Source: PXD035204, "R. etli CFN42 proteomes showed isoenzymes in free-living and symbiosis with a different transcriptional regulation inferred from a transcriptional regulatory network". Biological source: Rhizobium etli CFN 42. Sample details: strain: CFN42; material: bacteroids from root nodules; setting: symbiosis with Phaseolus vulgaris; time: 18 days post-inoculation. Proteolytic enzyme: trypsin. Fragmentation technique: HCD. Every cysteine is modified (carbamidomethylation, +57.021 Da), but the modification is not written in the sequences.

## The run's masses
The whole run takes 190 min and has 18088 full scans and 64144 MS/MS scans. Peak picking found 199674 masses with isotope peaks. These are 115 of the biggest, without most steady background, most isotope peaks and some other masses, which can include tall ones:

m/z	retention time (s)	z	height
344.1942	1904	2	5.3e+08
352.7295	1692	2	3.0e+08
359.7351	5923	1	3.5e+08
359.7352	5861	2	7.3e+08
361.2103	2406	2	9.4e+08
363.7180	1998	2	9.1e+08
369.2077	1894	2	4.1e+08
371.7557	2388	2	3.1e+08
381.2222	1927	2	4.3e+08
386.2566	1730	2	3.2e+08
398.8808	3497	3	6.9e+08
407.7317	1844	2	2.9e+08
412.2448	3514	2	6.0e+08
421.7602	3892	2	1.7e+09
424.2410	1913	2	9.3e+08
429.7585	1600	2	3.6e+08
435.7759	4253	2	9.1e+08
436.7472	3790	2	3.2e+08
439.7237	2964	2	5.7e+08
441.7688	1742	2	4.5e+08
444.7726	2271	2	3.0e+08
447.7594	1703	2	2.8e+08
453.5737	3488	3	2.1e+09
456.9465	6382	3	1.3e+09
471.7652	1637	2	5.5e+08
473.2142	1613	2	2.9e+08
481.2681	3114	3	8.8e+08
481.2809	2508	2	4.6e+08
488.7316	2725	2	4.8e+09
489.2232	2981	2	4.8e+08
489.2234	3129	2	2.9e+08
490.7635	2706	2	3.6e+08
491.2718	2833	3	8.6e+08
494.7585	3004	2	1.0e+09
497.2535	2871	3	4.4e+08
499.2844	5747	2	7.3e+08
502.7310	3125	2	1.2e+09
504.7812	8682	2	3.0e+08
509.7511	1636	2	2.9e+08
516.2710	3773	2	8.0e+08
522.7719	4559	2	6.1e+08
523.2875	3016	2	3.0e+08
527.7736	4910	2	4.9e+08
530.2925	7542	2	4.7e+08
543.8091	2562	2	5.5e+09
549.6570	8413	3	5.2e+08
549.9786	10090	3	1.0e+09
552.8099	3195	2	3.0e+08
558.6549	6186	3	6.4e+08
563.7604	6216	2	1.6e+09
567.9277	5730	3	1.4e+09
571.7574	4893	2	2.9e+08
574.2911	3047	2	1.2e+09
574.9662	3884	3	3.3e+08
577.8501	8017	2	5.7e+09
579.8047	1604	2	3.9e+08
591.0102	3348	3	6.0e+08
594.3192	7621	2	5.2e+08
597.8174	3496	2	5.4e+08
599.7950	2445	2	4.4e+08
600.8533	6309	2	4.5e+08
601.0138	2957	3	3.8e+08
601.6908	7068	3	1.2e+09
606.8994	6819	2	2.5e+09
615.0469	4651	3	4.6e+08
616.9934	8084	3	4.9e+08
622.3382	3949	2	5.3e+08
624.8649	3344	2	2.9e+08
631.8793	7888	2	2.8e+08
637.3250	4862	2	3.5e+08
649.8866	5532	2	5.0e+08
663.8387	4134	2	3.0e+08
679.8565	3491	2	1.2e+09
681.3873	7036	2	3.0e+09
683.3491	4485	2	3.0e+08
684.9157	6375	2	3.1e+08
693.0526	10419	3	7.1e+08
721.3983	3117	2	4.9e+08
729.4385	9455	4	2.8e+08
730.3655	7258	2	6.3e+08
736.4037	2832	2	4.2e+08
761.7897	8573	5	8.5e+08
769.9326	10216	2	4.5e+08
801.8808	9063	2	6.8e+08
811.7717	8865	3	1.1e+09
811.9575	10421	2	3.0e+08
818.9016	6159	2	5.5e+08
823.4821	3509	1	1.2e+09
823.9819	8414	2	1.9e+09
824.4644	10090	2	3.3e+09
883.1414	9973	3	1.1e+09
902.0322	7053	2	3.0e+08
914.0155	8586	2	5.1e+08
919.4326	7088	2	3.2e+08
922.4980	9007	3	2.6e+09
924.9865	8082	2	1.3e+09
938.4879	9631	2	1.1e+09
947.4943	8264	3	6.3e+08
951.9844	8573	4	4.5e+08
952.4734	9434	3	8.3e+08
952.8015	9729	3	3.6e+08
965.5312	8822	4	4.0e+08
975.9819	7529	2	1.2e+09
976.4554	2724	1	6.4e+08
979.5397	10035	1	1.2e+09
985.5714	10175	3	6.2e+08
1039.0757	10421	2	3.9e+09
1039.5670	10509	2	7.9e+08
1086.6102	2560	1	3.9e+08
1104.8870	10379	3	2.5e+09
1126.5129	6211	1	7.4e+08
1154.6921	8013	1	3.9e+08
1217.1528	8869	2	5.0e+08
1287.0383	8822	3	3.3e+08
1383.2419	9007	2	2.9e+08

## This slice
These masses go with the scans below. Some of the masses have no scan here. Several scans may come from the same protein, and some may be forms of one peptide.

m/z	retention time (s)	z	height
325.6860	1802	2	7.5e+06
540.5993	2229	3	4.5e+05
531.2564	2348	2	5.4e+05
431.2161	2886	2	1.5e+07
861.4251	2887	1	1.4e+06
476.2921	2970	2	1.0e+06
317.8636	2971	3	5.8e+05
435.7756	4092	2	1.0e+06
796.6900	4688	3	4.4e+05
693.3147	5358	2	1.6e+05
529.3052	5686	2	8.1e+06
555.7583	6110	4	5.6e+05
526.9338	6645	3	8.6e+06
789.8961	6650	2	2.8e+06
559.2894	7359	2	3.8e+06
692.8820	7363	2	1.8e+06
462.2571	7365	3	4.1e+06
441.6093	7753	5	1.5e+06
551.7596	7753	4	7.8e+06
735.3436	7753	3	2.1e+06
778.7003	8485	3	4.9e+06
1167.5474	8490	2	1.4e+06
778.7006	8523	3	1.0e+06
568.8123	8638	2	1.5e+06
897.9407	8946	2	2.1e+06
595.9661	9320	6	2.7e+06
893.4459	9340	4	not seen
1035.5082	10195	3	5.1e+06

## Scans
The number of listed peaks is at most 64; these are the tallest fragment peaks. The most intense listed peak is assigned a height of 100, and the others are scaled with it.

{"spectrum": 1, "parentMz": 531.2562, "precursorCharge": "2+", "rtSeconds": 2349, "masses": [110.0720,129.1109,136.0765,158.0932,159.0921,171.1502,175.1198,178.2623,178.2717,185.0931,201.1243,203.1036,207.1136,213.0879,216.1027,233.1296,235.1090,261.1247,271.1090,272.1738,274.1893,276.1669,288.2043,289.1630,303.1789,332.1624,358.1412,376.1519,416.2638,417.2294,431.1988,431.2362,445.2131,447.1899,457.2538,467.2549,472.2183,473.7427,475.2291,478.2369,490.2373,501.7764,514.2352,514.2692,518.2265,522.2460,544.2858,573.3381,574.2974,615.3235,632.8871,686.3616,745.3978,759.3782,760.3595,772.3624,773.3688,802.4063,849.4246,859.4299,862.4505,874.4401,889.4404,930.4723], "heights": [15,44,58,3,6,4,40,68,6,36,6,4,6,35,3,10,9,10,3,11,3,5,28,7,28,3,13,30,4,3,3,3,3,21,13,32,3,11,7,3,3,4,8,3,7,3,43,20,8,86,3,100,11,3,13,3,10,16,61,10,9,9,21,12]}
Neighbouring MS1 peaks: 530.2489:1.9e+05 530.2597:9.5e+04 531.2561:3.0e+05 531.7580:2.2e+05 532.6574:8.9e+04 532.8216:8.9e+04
Likeliest peptide: DPYAASNAPR, probability 99%
Explained peaks: 686.3616: y7, 615.3235: y6, 849.4246: y8, 136.0765: Y immonium, 544.2858: y5, 175.1198: y1, 185.0931: a2, 213.0879: b2, 376.1519: b3, 447.1899: b4, 457.2538: y4, 358.1412: b3-H2O, 473.7427: y9++, 272.1738: y2, 233.1296: int(PY-CO), 261.1247: int(PY), 235.1090: int(YA), 518.2265: b5, 207.1136: int(YA-CO), 332.1624: int(PYA), 522.2460: precursor-H2O++, 158.0932: y1-NH3

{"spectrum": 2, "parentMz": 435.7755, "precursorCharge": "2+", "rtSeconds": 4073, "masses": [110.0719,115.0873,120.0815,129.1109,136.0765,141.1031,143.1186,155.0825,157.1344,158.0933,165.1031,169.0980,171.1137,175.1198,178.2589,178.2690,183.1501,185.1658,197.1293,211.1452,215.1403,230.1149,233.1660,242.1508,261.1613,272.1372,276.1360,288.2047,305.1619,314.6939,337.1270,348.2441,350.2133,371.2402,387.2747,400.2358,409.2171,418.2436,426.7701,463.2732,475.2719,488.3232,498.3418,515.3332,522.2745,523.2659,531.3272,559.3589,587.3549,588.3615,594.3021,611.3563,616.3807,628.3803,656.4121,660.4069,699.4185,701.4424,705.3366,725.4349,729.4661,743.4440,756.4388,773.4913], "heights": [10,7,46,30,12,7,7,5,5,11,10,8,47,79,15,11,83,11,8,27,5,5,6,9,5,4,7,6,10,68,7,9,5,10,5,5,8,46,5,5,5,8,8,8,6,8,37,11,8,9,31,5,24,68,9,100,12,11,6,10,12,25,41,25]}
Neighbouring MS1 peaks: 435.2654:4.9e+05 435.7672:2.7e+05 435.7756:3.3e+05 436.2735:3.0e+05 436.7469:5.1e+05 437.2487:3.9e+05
Likeliest peptide: PITATLVR, probability 99%
Explained peaks: 660.4069: y6, 183.1501: a2, 175.1198: y1, 211.1452: b2, 773.4913: y7, 158.0933: y1-NH3, 559.3589: y5, 488.3232: y4, 426.7701: precursor-H2O++, 387.2747: y3

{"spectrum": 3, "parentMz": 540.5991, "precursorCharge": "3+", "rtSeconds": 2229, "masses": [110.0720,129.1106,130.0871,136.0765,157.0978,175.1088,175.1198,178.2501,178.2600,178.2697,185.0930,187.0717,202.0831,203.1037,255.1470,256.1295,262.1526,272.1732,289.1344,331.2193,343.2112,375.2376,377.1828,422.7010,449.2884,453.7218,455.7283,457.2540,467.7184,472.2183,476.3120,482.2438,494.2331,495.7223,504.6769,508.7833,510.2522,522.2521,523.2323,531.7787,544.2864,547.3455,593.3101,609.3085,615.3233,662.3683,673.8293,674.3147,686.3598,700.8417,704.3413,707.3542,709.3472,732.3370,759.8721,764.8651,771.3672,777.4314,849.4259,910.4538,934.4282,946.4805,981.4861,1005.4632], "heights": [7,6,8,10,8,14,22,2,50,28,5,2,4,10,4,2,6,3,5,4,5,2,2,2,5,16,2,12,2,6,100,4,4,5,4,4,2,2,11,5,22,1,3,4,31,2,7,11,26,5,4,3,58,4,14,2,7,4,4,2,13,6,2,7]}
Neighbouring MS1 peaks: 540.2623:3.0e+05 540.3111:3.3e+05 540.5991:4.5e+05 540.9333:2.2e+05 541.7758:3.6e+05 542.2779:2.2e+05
Compared with scan 1, this peptide measures about 558.28 Da heavier. Shared peaks include that scan's y1, y2, y4, y5, y6, y7 and y8. Moved by the same mass: that scan's b2 to 771.3672 (b7 here), b3 to 934.4282 (b8 here), b4 to 1005.4632 (b9 here).
Likeliest peptide: TTAERDPYAASNAPR, probability 99%
Explained peaks: 709.3472: y13++, 615.3233: y6, 686.3598: y7, 544.2864: y5, 175.1198: y1, 175.1088: a2, 759.8721: y14++, 934.4282: b8, 457.2540: y4, 674.3147: b6, 203.1037: b2, 136.0765: Y immonium, 1005.4632: b9, 771.3672: b7, 673.8293: y12++, 472.2183: int(AERD), 946.4805: y9, 343.2112: y3, 185.0930: b2-H2O, 700.8417: y13-NH3++, 255.1470: y2-NH3, 609.3085: y11++, 494.2331: b9-H2O++, 202.0831: int(SN), 849.4259: y8, 272.1732: y2, 467.7184: b8++, 522.2521: y10-H2O++, 377.1828: b7-H2O++, 256.1295: b3-H2O

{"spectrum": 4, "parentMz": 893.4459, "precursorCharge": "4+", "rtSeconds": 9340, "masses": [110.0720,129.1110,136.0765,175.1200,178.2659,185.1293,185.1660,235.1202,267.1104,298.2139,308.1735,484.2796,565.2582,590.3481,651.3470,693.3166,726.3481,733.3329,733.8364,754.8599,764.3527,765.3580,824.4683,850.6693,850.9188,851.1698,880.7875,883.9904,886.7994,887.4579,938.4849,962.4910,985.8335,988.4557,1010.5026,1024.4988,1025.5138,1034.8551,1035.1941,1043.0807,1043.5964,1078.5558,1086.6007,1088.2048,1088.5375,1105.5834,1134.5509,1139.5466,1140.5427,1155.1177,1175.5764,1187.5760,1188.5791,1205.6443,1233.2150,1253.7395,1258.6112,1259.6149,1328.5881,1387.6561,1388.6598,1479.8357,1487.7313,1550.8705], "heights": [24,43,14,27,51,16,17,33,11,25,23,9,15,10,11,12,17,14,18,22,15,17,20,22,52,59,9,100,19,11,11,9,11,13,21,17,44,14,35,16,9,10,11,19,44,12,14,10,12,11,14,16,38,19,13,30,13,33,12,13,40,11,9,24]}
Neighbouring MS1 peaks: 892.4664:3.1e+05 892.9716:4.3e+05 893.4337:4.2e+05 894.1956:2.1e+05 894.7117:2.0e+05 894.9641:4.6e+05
Likeliest peptide: AVHCFAIGALLGRPGAADLVDHGMDYLWNHHR with an M+1 precursor, probability 90%
Explained peaks: 851.1698: y30++++ 2nd isotope, 850.9188: y30++++ isotope, 1088.5375: y29+++ isotope, 1025.5138: y7, 1035.1941: y28+++ isotope, 175.1200: y1, 110.0720: H immonium, 308.1735: b3, 850.6693: y30++++, 1088.2048: y29+++, 733.8364: y11++ isotope, 136.0765: Y immonium, 1034.8551: y28+++, 733.3329: y11++, 1140.5427: y8, 1328.5881: y10, 985.8335: y27+++

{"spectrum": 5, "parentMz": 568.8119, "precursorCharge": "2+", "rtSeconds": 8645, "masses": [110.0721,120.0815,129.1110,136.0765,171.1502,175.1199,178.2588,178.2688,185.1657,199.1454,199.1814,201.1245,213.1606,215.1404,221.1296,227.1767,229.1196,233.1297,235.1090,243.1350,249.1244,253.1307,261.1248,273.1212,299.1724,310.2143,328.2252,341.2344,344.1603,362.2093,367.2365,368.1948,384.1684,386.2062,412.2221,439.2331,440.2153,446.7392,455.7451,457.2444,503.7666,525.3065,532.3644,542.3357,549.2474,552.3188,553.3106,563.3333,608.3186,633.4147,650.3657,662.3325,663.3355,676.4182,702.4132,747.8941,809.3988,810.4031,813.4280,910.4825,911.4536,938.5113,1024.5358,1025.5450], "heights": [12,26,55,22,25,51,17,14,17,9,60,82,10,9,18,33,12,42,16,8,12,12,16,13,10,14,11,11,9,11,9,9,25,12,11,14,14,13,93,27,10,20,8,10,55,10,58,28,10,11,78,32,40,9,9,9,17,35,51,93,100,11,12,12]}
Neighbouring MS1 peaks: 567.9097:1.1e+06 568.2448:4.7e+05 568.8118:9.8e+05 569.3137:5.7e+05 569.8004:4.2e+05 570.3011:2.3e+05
Likeliest peptide: LLTFLGAMDR, probability 99%
Explained peaks: 199.1814: a2, 549.2474: y5, 175.1199: y1, 227.1767: b2, 662.3325: y6, 120.0815: F immonium, 809.3988: y7, 310.2143: b3-H2O, 273.1212: y2-NH3, 328.2252: b3

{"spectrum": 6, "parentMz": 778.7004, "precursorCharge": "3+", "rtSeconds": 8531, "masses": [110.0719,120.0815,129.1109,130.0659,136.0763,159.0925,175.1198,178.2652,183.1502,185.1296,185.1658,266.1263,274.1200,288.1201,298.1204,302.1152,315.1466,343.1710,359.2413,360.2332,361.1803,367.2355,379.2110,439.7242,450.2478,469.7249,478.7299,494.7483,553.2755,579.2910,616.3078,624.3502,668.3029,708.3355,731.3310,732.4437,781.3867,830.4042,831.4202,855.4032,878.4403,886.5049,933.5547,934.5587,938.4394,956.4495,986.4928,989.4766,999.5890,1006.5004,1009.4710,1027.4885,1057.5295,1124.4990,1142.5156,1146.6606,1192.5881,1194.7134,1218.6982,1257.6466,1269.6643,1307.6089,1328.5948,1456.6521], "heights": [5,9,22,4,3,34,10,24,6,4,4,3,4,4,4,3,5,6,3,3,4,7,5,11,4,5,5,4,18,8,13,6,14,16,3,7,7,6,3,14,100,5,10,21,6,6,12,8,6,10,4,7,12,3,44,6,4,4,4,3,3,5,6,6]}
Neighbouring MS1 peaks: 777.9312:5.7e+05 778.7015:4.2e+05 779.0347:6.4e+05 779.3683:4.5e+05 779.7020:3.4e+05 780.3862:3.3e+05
Likeliest peptide: HGAIAEEFTADWQPLDGGTYR, probability 99%
Explained peaks: 878.4403: y8, 1142.5156: b11, 159.0925: W immonium, 553.2755: y5, 708.3355: b7, 855.4032: b8, 668.3029: y6, 439.7242: y8++, 1006.5004: y9, 175.1198: y1, 120.0815: F immonium, 579.2910: b6, 989.4766: y9-NH3, 781.3867: y7, 1027.4885: b10, 1456.6521: b13, 956.4495: b9, 938.4394: b9-H2O, 1328.5948: b12, 110.0719: H immonium, 379.2110: b4, 315.1466: int(WQ), 478.7299: b9++, 469.7249: b9-H2O++, 1307.6089: y11, 494.7483: y9-H2O++, 1192.5881: y10, 274.1200: int(DW-CO), 450.2478: b5, 185.1296: int(AI), 1009.4710: b10-H2O, 288.1201: int(TAD), 302.1152: int(DW), 1124.4990: b11-H2O, 136.0763: Y immonium, 266.1263: b3

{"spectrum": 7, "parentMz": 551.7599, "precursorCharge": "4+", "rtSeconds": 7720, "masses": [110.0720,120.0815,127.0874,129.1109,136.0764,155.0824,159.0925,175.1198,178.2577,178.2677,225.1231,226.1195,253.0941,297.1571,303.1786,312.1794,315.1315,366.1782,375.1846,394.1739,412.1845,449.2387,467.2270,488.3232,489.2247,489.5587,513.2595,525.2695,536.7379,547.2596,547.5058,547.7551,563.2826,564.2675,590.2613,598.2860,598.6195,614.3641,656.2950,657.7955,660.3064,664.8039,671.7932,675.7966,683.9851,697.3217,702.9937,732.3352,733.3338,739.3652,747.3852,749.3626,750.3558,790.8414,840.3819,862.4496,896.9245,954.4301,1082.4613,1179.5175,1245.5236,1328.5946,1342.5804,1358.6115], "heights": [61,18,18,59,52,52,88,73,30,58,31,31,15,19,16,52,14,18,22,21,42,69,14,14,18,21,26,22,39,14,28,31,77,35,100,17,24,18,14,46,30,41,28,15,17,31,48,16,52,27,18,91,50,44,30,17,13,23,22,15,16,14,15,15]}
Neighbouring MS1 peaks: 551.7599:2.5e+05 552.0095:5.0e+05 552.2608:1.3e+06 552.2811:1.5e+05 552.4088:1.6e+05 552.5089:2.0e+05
Likeliest peptide: PGAADLVDHGMDYLWNHHR, probability 99%
Explained peaks: 590.2613: b12++, 749.3626: y5, 159.0925: W immonium, 563.2826: y4, 175.1198: y1, 449.2387: y3, 110.0720: H immonium, 312.1794: y2, 155.0824: b2, 136.0764: Y immonium, 733.3338: y11++, 702.9937: y18+++, 790.8414: y12++, 412.1845: b5, 664.8039: y10++, 547.7551: precursor-NH3++++ isotope, 225.1231: y3++, 226.1195: b3, 660.3064: y16+++, 840.3819: y13++, 671.7932: b13++, 547.5058: precursor-NH3++++, 739.3652: b8, 513.2595: y7++, 598.6195: y14+++ isotope, 954.4301: y15++, 525.2695: b6, 375.1846: y5++, 394.1739: b5-H2O, 489.5587: y11+++ isotope, 297.1571: b4, 489.2247: y11+++, 127.0874: a2, 862.4496: y6, 598.2860: y14+++, 683.9851: y17+++, 732.3352: y5-NH3, 253.0941: int(DH), 1342.5804: b13, 1179.5175: b12, 467.2270: b10++, 1328.5946: y10, 315.1315: int(GAAD), 547.2596: precursor-H2O++++, 656.2950: y10-NH3++, 896.9245: y14++

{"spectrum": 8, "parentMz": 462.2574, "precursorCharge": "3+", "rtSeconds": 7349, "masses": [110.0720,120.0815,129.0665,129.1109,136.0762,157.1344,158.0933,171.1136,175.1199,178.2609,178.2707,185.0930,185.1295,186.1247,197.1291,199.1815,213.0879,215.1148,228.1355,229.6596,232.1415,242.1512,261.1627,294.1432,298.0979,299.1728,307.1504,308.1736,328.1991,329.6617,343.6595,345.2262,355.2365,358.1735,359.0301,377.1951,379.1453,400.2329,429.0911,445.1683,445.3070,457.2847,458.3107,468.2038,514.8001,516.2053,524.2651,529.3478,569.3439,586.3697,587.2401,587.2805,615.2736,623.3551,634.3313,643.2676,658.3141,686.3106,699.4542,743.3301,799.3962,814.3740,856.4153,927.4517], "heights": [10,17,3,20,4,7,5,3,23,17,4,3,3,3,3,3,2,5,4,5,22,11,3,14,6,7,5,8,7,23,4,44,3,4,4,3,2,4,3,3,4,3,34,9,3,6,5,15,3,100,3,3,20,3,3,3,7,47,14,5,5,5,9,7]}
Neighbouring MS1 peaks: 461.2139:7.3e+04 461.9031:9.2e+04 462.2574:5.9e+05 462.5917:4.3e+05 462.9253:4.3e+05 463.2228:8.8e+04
Likeliest peptide: AVHCFAIGALLGR, probability 99%
Explained peaks: 586.3697: y6, 686.3106: b6, 345.2262: y3, 458.3107: y4, 175.1199: y1, 232.1415: y2, 615.2736: b5, 120.0815: F immonium, 529.3478: y5, 699.4542: y7, 242.1512: int(AIG), 110.0720: H immonium, 468.2038: b4, 856.4153: b8, 308.1736: b3, 658.3141: a6, 927.4517: b9, 157.1344: int(AI-CO), 328.1991: y3-NH3, 298.0979: int(HC), 516.2053: int(HCFA), 229.6596: y4++, 215.1148: y2-NH3, 158.0933: y1-NH3, 799.3962: b7, 343.6595: b6++, 185.1295: int(AI), 445.1683: int(HCF), 129.0665: int(GA), 587.2805: a5, 355.2365: int(IGAL), 569.3439: y6-NH3, 171.1136: b2, 379.1453: int(CFA)

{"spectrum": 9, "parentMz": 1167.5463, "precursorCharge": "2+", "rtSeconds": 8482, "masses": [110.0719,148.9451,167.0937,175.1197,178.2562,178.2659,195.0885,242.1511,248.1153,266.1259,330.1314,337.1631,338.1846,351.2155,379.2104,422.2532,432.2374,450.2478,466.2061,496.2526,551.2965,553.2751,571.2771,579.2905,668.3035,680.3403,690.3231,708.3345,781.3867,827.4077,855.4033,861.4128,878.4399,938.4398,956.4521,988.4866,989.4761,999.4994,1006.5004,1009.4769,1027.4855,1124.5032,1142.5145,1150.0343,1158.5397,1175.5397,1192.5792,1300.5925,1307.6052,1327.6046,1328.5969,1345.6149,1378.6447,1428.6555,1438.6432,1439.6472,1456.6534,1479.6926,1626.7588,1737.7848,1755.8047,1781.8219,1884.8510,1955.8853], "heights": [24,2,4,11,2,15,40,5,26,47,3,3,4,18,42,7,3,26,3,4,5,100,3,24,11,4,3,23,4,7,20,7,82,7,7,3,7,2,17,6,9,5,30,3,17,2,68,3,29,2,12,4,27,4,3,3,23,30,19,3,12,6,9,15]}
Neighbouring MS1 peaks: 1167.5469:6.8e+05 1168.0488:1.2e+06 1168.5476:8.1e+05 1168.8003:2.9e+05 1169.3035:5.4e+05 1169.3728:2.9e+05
Same neutral mass as scan 6, in a different charge state. Recurring here: that scan's y1, y5, y6, y7, y8, y9, y10 and y11.
Likeliest peptide: HGAIAEEFTADWQPLDGGTYR, probability 99%
Explained peaks: 553.2751: y5, 878.4399: y8, 1192.5792: y10, 266.1259: b3, 379.2104: b4, 195.0885: b2, 1479.6926: y13, 1142.5145: b11, 1307.6052: y11, 1378.6447: y12, 450.2478: b5, 248.1153: b3-H2O, 579.2905: b6, 110.0719: H immonium, 1456.6534: b13, 708.3345: b7, 855.4033: b8, 1626.7588: y14, 351.2155: a4, 1006.5004: y9, 1158.5397: precursor-H2O++, 1955.8853: y17, 1755.8047: y15, 1328.5969: b12, 668.3035: y6, 175.1197: y1, 1027.4855: b10, 1884.8510: y16, 938.4398: b9-H2O, 956.4521: b9, 989.4761: y9-NH3, 861.4128: y8-NH3, 827.4077: a8, 422.2532: a5, 1009.4769: b10-H2O, 1781.8219: b16, 551.2965: a6, 1124.5032: b11-H2O, 242.1511: int(GAI), 338.1846: y2, 167.0937: a2, 680.3403: a7, 496.2526: y4, 781.3867: y7, 1428.6555: a13, 1300.5925: a12, 1439.6472: b13-H2O isotope, 690.3231: b7-H2O, 1737.7848: y15-H2O, 1438.6432: b13-H2O, 330.1314: int(AEE), 988.4866: y9-H2O, 432.2374: b5-H2O, 999.4994: a10

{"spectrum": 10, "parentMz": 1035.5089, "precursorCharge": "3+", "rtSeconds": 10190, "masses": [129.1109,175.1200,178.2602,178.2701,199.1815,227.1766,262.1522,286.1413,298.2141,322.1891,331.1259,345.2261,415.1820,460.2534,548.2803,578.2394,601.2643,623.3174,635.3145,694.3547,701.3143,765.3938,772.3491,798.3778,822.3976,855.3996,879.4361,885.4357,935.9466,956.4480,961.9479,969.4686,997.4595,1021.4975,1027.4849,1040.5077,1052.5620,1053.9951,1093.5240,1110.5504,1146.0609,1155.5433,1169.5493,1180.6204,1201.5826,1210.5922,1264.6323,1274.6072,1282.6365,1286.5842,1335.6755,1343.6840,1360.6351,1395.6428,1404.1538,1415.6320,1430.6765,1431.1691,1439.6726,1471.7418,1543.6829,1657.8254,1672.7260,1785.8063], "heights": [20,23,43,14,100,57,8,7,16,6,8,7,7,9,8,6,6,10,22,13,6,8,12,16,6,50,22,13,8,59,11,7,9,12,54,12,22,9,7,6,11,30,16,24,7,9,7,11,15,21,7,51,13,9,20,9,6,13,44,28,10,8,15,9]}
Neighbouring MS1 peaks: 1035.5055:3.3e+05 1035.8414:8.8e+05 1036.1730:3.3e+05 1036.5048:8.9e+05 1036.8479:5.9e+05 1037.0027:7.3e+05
Likeliest peptide: LIASGDEQALIAHIEQEMQATGYSTNASR, probability 99%
Explained peaks: 199.1815: a2, 956.4480: y9, 227.1766: b2, 1027.4849: y10, 855.3996: y8, 1439.6726: y27++, 1155.5433: y11, 175.1200: y1, 635.3145: y6, 1286.5842: y12, 1404.1538: y26++, 298.2141: b3, 798.3778: y7, 1672.7260: y15, 885.4357: b9, 1431.1691: y27-NH3++, 1360.6351: y25++, 772.3491: y14++, 1146.0609: y21++, 1274.6072: y23++, 961.9479: y17++, 1543.6829: y14, 1415.6320: y13, 1785.8063: y16, 997.4595: y18++, 1395.6428: y26-NH3++, 1053.9951: y19++, 262.1522: y2, 548.2803: y5, 331.1259: int(ASGD), 1201.5826: y22-NH3++, 1110.5504: y20++, 1430.6765: y27-H2O++, 322.1891: int(IAH)

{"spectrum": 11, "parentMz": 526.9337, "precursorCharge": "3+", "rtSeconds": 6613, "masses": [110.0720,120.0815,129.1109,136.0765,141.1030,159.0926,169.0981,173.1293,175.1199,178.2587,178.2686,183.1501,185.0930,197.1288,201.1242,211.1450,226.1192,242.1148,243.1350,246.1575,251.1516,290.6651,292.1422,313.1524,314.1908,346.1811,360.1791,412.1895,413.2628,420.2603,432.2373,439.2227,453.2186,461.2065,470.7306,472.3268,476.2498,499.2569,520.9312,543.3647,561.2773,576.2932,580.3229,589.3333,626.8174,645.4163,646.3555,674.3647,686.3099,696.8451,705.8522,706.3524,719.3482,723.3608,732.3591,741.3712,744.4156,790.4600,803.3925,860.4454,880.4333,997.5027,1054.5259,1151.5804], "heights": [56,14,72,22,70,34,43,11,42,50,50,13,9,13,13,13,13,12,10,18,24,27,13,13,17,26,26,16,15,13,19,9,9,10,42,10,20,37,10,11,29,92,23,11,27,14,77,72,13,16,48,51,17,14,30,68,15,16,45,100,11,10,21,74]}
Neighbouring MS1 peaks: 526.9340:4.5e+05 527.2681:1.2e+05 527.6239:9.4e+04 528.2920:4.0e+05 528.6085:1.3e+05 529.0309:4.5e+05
Likeliest peptide: PAGTTPGHWLEWAR, probability 99%
Explained peaks: 860.4454: y6, 576.2932: y9++, 1151.5804: y9, 674.3647: y5, 141.1030: a2, 741.3712: y13++, 110.0720: H immonium, 706.3524: y12++ isotope, 705.8522: y12++, 169.0981: b2, 175.1199: y1, 499.2569: y7++, 159.0926: W immonium, 732.3591: y13-H2O++, 561.2773: y4, 626.8174: y10++, 360.1791: b8++, 1054.5259: y8, 432.2373: y3, 246.1575: y2, 719.3482: b8, 696.8451: y12-H2O++, 292.1422: int(PGH), 226.1192: b3, 997.5027: y7, 520.9312: precursor-H2O+++, 243.1350: int(LE), 453.2186: b9++

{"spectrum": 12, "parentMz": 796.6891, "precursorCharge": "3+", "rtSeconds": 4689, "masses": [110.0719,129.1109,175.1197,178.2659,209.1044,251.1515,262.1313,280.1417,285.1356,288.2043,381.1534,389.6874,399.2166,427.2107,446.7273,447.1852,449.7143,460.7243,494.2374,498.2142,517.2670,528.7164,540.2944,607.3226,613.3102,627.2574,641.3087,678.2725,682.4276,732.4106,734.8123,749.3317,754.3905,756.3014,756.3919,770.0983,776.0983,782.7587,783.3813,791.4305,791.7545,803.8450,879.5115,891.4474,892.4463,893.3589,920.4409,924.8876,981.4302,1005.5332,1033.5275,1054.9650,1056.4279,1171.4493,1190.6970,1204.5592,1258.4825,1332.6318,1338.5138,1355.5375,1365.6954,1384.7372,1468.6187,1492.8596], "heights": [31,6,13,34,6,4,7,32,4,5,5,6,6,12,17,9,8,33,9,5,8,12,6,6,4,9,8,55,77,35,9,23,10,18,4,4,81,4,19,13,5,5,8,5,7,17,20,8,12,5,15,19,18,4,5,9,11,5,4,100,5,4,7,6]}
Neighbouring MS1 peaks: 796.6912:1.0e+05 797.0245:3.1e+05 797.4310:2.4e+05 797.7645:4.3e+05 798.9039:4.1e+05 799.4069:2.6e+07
Likeliest peptide: AAHFLNEHLPSDYHEECYR, probability 99%
Explained peaks: 1355.5375: y10, 678.2725: y10++, 460.7243: b8++, 280.1417: b3, 110.0719: H immonium, 749.3317: y17+++, 920.4409: b8, 783.3813: b7, 1054.9650: y16++, 756.3014: y5, 1056.4279: y7, 893.3589: y6, 1033.5275: b9, 175.1197: y1, 528.7164: y7++, 427.2107: b4, 981.4302: y15++, 1258.4825: y9, 447.1852: y6++, 494.2374: int(LNEH), 734.8123: y11++, 627.2574: y4, 924.8876: y14++, 517.2670: b9++, 892.4463: a8, 1468.6187: y11, 262.1313: b3-H2O, 540.2944: b5, 399.2166: a4, 209.1044: int(AH), 1005.5332: a9, 498.2142: y3, 381.1534: int(NEH), 1332.6318: b12, 1171.4493: y8, 251.1515: int(HL), 1338.5138: y10-NH3, 285.1356: int(HF)

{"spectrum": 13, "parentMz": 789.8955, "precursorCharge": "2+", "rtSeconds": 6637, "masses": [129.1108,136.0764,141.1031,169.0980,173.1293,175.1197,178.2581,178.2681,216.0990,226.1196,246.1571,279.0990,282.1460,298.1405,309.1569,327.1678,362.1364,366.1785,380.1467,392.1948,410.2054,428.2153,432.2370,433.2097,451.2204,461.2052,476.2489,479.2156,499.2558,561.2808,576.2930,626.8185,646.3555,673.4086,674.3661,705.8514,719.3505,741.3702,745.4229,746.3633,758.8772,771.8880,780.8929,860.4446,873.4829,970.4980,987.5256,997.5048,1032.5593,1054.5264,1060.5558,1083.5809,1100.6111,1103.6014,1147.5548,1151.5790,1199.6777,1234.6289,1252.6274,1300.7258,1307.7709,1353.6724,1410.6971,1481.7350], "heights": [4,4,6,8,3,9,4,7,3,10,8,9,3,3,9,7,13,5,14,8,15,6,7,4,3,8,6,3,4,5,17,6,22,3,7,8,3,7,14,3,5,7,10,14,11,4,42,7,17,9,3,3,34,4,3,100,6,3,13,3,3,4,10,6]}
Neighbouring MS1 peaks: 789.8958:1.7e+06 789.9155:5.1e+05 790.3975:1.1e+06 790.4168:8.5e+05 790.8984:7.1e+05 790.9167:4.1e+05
Same neutral mass as scan 11, in a different charge state and at about the same time. Recurring here: scan 11's y7, y7++, y8, y9, y9++, y10++, y12++ and y13++.
Likeliest peptide: PAGTTPGHWLEWAR, probability 99%
Explained peaks: 1151.5790: y9, 576.2930: y9++, 410.2054: b5-H2O, 860.4446: y6, 1252.6274: y10, 780.8929: precursor-H2O++, 1410.6971: y12, 226.1196: b3, 175.1197: y1, 1054.5264: y8, 309.1569: b4-H2O, 705.8514: y12++, 246.1571: y2, 169.0980: b2, 997.5048: y7, 741.3702: y13++, 432.2370: y3, 674.3661: y5, 327.1678: b4, 141.1031: a2, 428.2153: b5, 626.8185: y10++, 1481.7350: y13, 561.2808: y4, 499.2558: y7++, 1353.6724: y11, 719.3505: b8, 1147.5548: b11

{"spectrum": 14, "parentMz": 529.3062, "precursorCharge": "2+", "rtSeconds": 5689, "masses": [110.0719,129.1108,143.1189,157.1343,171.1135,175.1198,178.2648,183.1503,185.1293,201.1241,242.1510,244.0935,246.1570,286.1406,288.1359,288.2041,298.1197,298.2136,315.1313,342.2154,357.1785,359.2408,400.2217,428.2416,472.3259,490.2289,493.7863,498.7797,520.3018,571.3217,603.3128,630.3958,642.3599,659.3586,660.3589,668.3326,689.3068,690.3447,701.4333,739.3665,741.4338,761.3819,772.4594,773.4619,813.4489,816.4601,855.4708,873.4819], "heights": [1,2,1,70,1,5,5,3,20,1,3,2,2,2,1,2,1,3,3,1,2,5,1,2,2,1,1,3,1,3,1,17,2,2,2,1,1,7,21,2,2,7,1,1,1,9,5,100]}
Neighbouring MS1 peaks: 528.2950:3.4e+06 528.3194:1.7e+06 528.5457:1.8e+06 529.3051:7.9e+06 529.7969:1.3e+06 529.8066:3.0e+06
Likeliest peptide: AIGDATGILAR, probability 99%
Explained peaks: 873.4819: y9, 157.1343: a2, 701.4333: y7, 185.1293: b2, 630.3958: y6, 816.4601: y8, 855.4708: y9-H2O, 175.1198: y1, 359.2408: y3, 242.1510: b3, 246.1570: y2, 357.1785: b4, 286.1406: int(IGD), 472.3259: y4, 428.2416: y9-H2O++, 244.0935: int(GDA), 171.1135: int(IG), 143.1189: int(IG-CO), 520.3018: precursor-H2O++, 493.7863: y10++, 400.2217: y8-NH3++, 342.2154: y3-NH3
Probable second peptide in the scan: AILASLEADR (2+), giving 298.2136: b3, 490.2289: y4, 603.3128: y5, 690.3447: y6, 761.3819: y7

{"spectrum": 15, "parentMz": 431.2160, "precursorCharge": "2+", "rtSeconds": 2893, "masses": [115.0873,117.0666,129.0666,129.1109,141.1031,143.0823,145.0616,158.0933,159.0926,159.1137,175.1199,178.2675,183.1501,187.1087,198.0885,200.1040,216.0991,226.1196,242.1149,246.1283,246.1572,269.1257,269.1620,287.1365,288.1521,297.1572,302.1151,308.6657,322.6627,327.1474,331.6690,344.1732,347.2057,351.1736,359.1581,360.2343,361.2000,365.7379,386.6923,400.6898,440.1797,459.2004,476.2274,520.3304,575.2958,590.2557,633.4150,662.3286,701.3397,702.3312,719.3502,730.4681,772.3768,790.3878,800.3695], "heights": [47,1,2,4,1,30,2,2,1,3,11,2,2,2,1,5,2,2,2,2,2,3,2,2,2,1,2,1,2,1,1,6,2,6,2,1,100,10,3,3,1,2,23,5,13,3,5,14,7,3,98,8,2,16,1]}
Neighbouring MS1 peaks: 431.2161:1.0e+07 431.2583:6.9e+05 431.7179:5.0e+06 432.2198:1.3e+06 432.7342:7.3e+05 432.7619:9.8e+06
Likeliest peptide: AAGSVDWR, probability 99%
Explained peaks: 361.2000: y2, 719.3502: y6, 115.0873: a2, 143.0823: b2, 476.2274: y3, 790.3878: y7, 662.3286: y5, 575.2958: y4, 175.1199: y1, 701.3397: y6-H2O, 344.1732: y2-NH3, 351.1736: y6-H2O++, 200.1040: b3, 269.1257: b4-H2O, 386.6923: y7-H2O++, 159.1137: int(SV-CO), 145.0616: int(GS), 129.0666: int(AG), 459.2004: y3-NH3, 359.1581: int(GSVD), 772.3768: y7-H2O, 158.0933: y1-NH3, 287.1365: b4, 187.1087: int(SV), 322.6627: y5-H2O++, 302.1151: int(DW), 216.0991: int(AGS), 288.1521: y4++, 198.0885: int(AGS-H2O), 159.0926: W immonium, 117.0666: int(GS-CO), 331.6690: y5++

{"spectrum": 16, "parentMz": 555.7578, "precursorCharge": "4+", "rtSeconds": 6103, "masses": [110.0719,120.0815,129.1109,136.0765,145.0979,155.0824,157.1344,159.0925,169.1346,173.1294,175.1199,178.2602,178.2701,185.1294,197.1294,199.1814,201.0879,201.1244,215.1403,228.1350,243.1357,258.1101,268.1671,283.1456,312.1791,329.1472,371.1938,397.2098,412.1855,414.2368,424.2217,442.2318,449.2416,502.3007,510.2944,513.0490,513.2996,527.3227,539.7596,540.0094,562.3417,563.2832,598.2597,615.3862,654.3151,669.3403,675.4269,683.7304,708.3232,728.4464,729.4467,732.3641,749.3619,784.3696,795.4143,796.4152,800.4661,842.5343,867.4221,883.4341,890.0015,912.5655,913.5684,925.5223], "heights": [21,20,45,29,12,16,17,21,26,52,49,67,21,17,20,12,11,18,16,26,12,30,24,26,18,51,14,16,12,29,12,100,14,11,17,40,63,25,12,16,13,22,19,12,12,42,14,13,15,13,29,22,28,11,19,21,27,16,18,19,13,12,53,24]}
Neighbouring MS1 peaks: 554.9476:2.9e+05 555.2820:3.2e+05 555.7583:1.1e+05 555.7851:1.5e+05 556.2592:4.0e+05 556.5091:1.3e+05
Against scan 7, this peptide measures about 15.99 Da heavier. Recurring here: that scan's b2, b5, y1, y2, y3, y4 and y5. Shifted by that mass, divided by the ion's charge: scan 7's b12++ to 598.2597, y18+++ to 708.3232.
Likeliest peptide: PGAADLVDHGM[+15.9949]DYLWNHHR, probability 99%
Explained peaks: 175.1199: y1, 136.0765: Y immonium, 749.3619: y5, 563.2832: y4, 110.0719: H immonium, 159.0925: W immonium, 598.2597: b12++, 312.1791: y2, 540.0094: precursor-CH4SO++++ isotope, 155.0824: b2, 708.3232: y18+++, 449.2416: y3, 412.1855: b5, 539.7596: precursor-CH4SO++++

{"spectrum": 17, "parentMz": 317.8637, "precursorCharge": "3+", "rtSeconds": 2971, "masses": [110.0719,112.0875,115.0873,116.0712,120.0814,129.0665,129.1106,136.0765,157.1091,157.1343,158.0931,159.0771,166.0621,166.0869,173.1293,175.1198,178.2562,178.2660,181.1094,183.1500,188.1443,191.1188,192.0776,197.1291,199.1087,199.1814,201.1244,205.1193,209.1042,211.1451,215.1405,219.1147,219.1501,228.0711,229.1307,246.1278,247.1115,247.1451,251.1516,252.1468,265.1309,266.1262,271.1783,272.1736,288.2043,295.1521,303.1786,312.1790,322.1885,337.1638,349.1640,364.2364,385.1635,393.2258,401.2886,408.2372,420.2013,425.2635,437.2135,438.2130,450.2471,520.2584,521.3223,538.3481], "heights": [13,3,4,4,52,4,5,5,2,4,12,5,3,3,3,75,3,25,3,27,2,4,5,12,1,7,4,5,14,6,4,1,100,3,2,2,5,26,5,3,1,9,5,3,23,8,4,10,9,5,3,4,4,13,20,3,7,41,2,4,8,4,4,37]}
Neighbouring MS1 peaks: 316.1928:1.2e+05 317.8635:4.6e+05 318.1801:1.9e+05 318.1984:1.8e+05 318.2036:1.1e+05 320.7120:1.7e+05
Likeliest peptide: AHGATLLIR, probability 98%
Explained peaks: 175.1198: y1, 288.2043: y2, 401.2886: y3, 209.1042: b2, 110.0719: H immonium, 158.0931: y1-NH3, 266.1262: b3, 420.2013: b5-H2O, 337.1638: b4, 271.1783: y2-NH3, 438.2130: b5, 112.0875: R-NH3 immonium, 181.1094: a2, 157.1091: y1-H2O

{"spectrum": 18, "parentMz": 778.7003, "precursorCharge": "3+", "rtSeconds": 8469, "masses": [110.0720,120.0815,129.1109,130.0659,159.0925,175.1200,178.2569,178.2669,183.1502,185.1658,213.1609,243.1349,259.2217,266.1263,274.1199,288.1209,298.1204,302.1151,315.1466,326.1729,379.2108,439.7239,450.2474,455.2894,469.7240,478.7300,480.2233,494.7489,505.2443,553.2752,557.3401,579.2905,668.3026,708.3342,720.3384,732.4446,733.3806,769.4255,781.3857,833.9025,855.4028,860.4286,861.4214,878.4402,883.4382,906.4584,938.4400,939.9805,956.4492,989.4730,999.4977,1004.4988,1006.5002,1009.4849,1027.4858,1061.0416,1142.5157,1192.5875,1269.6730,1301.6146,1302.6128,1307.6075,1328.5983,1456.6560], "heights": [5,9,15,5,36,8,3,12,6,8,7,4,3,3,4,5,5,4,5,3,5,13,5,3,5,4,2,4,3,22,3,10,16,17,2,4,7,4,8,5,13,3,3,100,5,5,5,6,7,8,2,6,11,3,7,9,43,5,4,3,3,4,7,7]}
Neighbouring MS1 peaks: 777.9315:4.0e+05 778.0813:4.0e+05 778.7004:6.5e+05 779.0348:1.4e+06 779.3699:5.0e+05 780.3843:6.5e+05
Same precursor as scan 6. Shared peaks include that scan's y5, y6, y7, y8, y8++, y9, y10 and y11.
Likeliest peptide: HGAIAEEFTADWQPLDGGTYR, probability 99%
Explained peaks: 878.4402: y8, 1142.5157: b11, 159.0925: W immonium, 553.2752: y5, 708.3342: b7, 668.3026: y6, 855.4028: b8, 439.7239: y8++, 1006.5002: y9, 579.2905: b6, 120.0815: F immonium, 989.4730: y9-NH3, 175.1200: y1, 781.3857: y7, 1027.4858: b10, 1456.6560: b13, 1328.5983: b12, 956.4492: b9, 315.1466: int(WQ), 1192.5875: y10, 469.7240: b9-H2O++, 450.2474: b5, 379.2108: b4, 833.9025: b15++, 288.1209: int(TAD), 938.4400: b9-H2O, 110.0720: H immonium, 274.1199: int(DW-CO), 302.1151: int(DW), 1307.6075: y11, 494.7489: y9-H2O++, 478.7300: b9++, 505.2443: b10-H2O++, 1009.4849: b10-H2O, 266.1263: b3, 861.4214: y8-NH3, 326.1729: int(PLD), 860.4286: y8-H2O, 999.4977: a10

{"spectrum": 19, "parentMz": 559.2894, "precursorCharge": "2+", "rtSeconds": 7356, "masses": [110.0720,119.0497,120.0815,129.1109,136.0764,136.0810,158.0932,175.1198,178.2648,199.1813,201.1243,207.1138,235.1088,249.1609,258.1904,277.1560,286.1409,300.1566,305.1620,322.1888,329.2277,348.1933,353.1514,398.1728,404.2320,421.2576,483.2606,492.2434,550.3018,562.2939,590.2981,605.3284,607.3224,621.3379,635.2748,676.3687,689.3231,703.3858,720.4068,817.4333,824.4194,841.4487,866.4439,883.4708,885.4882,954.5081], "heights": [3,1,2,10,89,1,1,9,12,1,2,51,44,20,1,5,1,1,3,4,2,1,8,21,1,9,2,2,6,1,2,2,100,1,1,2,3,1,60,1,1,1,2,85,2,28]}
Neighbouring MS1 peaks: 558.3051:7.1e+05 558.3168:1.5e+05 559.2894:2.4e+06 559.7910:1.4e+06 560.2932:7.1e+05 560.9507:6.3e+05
Likeliest peptide: YAYLGEVFR, probability 99%
Explained peaks: 607.3224: y5, 136.0764: Y immonium, 883.4708: y7, 720.4068: y6, 207.1138: a2, 235.1088: b2, 954.5081: y8, 398.1728: b3, 249.1609: int(YL-CO), 175.1198: y1, 421.2576: y3, 550.3018: y4, 277.1560: int(YL), 322.1888: y2, 305.1620: y2-NH3, 866.4439: y7-NH3, 120.0815: F immonium, 590.2981: y5-NH3, 286.1409: int(GEV), 703.3858: y6-NH3, 300.1566: int(LGE), 404.2320: y3-NH3, 348.1933: int(AYL), 158.0932: y1-NH3

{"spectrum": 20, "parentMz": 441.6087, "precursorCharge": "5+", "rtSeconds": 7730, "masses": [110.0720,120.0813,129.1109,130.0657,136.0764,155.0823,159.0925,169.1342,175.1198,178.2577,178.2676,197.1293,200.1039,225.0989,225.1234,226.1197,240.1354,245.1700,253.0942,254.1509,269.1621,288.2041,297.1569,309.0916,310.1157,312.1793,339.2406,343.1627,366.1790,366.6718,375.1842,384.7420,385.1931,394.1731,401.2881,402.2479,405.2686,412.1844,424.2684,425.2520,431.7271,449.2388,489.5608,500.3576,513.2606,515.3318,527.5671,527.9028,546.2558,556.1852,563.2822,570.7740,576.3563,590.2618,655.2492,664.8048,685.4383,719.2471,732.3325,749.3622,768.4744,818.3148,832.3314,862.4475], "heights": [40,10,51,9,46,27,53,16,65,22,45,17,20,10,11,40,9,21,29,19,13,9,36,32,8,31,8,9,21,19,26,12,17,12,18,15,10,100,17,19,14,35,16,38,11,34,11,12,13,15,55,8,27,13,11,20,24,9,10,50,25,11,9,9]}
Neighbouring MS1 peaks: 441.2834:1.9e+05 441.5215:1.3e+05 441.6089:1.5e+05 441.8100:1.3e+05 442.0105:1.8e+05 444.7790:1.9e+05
Same neutral mass as scan 7, at another charge and at about the same time. The peaks in common include scan 7's y3, y3++, y4, y5, y5++, y6, y7++ and y10++.
Likeliest peptide: PGAADLVDHGMDYLWNHHR, probability 99%
Explained peaks: 412.1844: b5, 175.1198: y1, 563.2822: y4, 159.0925: W immonium, 749.3622: y5, 136.0764: Y immonium, 226.1197: b3, 110.0720: H immonium, 297.1569: b4, 449.2388: y3, 312.1793: y2, 253.0942: int(DH), 155.0823: b2, 375.1842: y5++, 200.1039: int(GAA), 664.8048: y10++, 366.6718: y5-NH3++, 431.7271: y6++, 590.2618: b12++, 546.2558: y4-NH3, 269.1621: a4, 527.9028: y12+++ isotope, 394.1731: b5-H2O, 527.5671: y12+++, 513.2606: y7++, 225.1234: y3++, 225.0989: int(DH-CO), 732.3325: y5-NH3, 862.4475: y6, 310.1157: int(DHG), 570.7740: y8++

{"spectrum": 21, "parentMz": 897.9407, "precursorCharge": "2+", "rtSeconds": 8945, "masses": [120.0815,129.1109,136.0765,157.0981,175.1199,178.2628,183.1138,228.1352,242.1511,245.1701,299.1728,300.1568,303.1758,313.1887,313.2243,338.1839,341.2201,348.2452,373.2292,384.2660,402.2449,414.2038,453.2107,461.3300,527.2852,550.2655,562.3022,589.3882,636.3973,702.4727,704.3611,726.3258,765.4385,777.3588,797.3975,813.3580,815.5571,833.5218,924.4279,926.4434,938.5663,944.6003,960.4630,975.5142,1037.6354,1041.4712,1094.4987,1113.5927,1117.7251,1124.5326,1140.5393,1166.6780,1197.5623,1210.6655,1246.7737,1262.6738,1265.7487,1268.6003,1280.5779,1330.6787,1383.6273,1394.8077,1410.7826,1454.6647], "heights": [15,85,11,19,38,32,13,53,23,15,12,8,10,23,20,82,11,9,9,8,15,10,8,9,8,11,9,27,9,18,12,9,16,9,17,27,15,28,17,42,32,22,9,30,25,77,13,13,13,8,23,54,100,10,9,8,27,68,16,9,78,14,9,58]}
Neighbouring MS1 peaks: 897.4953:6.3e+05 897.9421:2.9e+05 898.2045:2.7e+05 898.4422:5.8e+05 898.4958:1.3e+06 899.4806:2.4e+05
Likeliest peptide: VGALADAGVDLSCLDYR, probability 99%
Explained peaks: 1197.5623: y10, 338.1839: y2, 1383.6273: y12, 1041.4712: y8, 1268.6003: y11, 1454.6647: y13, 228.1352: b3, 926.4434: y7, 175.1199: y1, 813.3580: y6, 1140.5393: y9, 313.1887: int(GALA), 242.1511: int(GAL), 313.2243: a4, 157.0981: b2, 341.2201: b4, 136.0765: Y immonium, 726.3258: y5, 300.1568: int(LAD), 453.2107: y3, 527.2852: b6

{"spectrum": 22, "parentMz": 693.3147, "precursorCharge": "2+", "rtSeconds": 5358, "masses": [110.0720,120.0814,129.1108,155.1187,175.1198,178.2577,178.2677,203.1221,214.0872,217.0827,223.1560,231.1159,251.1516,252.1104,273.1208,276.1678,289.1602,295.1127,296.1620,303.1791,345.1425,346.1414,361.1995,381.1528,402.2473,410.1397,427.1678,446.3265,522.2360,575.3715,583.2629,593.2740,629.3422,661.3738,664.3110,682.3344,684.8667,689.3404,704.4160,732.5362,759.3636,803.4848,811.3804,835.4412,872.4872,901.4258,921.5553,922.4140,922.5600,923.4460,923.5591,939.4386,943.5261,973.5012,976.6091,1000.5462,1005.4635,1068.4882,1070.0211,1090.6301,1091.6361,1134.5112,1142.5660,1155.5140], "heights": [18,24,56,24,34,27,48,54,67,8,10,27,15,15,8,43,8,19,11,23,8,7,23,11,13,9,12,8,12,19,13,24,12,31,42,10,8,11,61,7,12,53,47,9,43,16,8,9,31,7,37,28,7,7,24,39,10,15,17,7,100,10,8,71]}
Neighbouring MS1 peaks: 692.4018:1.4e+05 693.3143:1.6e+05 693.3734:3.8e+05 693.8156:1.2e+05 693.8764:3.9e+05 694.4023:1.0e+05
Likeliest peptide: VMSEQFAAMDTR, probability 99%
Explained peaks: 1155.5140: y10, 203.1221: a2, 811.3804: y7, 276.1678: y2, 664.3110: y6, 175.1198: y1, 939.4386: y8, 231.1159: b2, 120.0814: F immonium, 593.2740: y5, 1068.4882: y9, 522.2360: y4, 922.4140: y8-NH3, 345.1425: int(SEQ)
Probable second peptide in the scan: NHEVM[+15.9949]PWDWR (2+), giving 252.1104: b2, 361.1995: y2, 381.1528: b3, 759.3636: y5, 1005.4635: y7, 1134.5112: y8

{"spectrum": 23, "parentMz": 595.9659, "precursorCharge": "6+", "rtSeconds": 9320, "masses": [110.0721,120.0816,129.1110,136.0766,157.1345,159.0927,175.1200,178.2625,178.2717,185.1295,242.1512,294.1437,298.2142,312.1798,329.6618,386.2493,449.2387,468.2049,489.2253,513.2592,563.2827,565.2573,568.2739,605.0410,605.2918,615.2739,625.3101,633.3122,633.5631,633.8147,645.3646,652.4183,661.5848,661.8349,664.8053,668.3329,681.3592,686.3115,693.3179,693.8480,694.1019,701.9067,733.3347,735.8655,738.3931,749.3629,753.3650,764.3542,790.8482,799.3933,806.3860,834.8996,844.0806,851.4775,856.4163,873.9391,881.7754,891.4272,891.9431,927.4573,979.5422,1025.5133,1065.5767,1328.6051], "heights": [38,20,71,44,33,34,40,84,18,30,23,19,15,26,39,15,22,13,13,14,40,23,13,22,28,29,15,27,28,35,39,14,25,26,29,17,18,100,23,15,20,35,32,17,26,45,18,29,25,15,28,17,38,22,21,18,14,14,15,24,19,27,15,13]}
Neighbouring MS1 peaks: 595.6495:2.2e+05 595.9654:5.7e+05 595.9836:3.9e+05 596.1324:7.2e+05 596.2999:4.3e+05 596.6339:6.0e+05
Likeliest peptide: AVHCFAIGALLGRPGAADLVDHGMDYLWNHHR with an M+1 precursor, probability 99%
Explained peaks: 686.3115: b6, 749.3629: y5, 136.0766: Y immonium, 563.2827: y4, 175.1200: y1, 110.0721: H immonium, 844.0806: y22+++, 159.0927: W immonium, 157.1345: int(AI-CO), 733.3347: y11++, 185.1295: int(AI), 615.2739: b5, 664.8053: y10++, 806.3860: y21+++, 1025.5133: y7, 312.1798: y2, 790.8482: y12++, 927.4573: b9, 242.1512: int(AIG), 449.2387: y3, 856.4163: b8, 120.0816: F immonium, 799.3933: b7, 298.2142: int(ALL), 881.7754: y23+++, 513.2592: y7++, 1328.6051: y10, 468.2049: b4, 489.2253: y11+++

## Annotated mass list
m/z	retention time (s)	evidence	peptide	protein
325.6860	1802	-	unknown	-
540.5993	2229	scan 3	TTAERDPYAASNAPR	Hemagglutinin protein (Q2KCR3)
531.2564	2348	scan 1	DPYAASNAPR	Hemagglutinin protein (Q2KCR3)
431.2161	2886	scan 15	AAGSVDWR	Hypothetical conserved protein (Q2K666)
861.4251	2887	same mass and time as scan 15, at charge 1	AAGSVDWR	Hypothetical conserved protein (Q2K666)
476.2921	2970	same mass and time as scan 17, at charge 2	AHGATLLIR	coaD
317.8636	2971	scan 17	AHGATLLIR	coaD
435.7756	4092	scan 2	PITATLVR	coaD
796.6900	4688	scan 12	AAHFLNEHLPSDYHEECYR	Hypothetical conserved protein (Q2K666)
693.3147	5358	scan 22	VMSEQFAAMDTR	Hemagglutinin protein (Q2KCR3)
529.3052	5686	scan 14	AIGDATGILAR	hisZ
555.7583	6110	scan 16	PGAADLVDHGM[+15.9949]DYLWNHHR	Hypothetical conserved protein (Q2K666)
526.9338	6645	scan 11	PAGTTPGHWLEWAR	Hypothetical conserved protein (Q2K666)
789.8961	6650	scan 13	PAGTTPGHWLEWAR	Hypothetical conserved protein (Q2K666)
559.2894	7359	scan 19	YAYLGEVFR	hisZ
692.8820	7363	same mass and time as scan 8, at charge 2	AVHCFAIGALLGR	Hypothetical conserved protein (Q2K666)
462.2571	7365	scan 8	AVHCFAIGALLGR	Hypothetical conserved protein (Q2K666)
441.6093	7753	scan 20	PGAADLVDHGMDYLWNHHR	Hypothetical conserved protein (Q2K666)
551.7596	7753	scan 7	PGAADLVDHGMDYLWNHHR	Hypothetical conserved protein (Q2K666)
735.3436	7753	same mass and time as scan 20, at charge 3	PGAADLVDHGMDYLWNHHR	Hypothetical conserved protein (Q2K666)
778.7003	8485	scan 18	HGAIAEEFTADWQPLDGGTYR	Hypothetical conserved protein (Q2K666)
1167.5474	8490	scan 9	HGAIAEEFTADWQPLDGGTYR	Hypothetical conserved protein (Q2K666)
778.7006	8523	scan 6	HGAIAEEFTADWQPLDGGTYR	Hypothetical conserved protein (Q2K666)
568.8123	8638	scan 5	LLTFLGAMDR	hisZ
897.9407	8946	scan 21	VGALADAGVDLSCLDYR	hisZ
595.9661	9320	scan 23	AVHCFAIGALLGRPGAADLVDHGMDYLWNHHR with an M+1 precursor	Hypothetical conserved protein (Q2K666)
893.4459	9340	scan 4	AVHCFAIGALLGRPGAADLVDHGMDYLWNHHR with an M+1 precursor	Hypothetical conserved protein (Q2K666)
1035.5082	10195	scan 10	LIASGDEQALIAHIEQEMQATGYSTNASR	hisZ

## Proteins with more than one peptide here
- Scans 1, 3 and 22: 3 peptides of Hemagglutinin protein (RHE_CH00555, Q2KCR3). These scans cover residues 45-59 and 292-303 of its 1249 residues.
- Scans 2 and 17: 2 peptides of Phosphopantetheine adenylyltransferase (coaD, Q2K8D9). These scans cover residues 84-92 and 130-137 of its 164 residues.
- Scans 4, 6, 7, 8, 9, 11, 12, 13, 15, 16, 18, 20 and 23: 7 peptides of Hypothetical conserved protein (RHE_CH02902, Q2K666). These scans cover residues 70-101, 165-185, 224-231, 255-268 and 333-351 of its 419 residues.
- Scans 5, 10, 14, 19 and 21: 5 peptides of ATP phosphoribosyltransferase regulatory subunit (hisZ, Q2KC03). These scans cover residues 84-92, 121-131, 198-226, 293-309 and 344-353 of its 373 residues.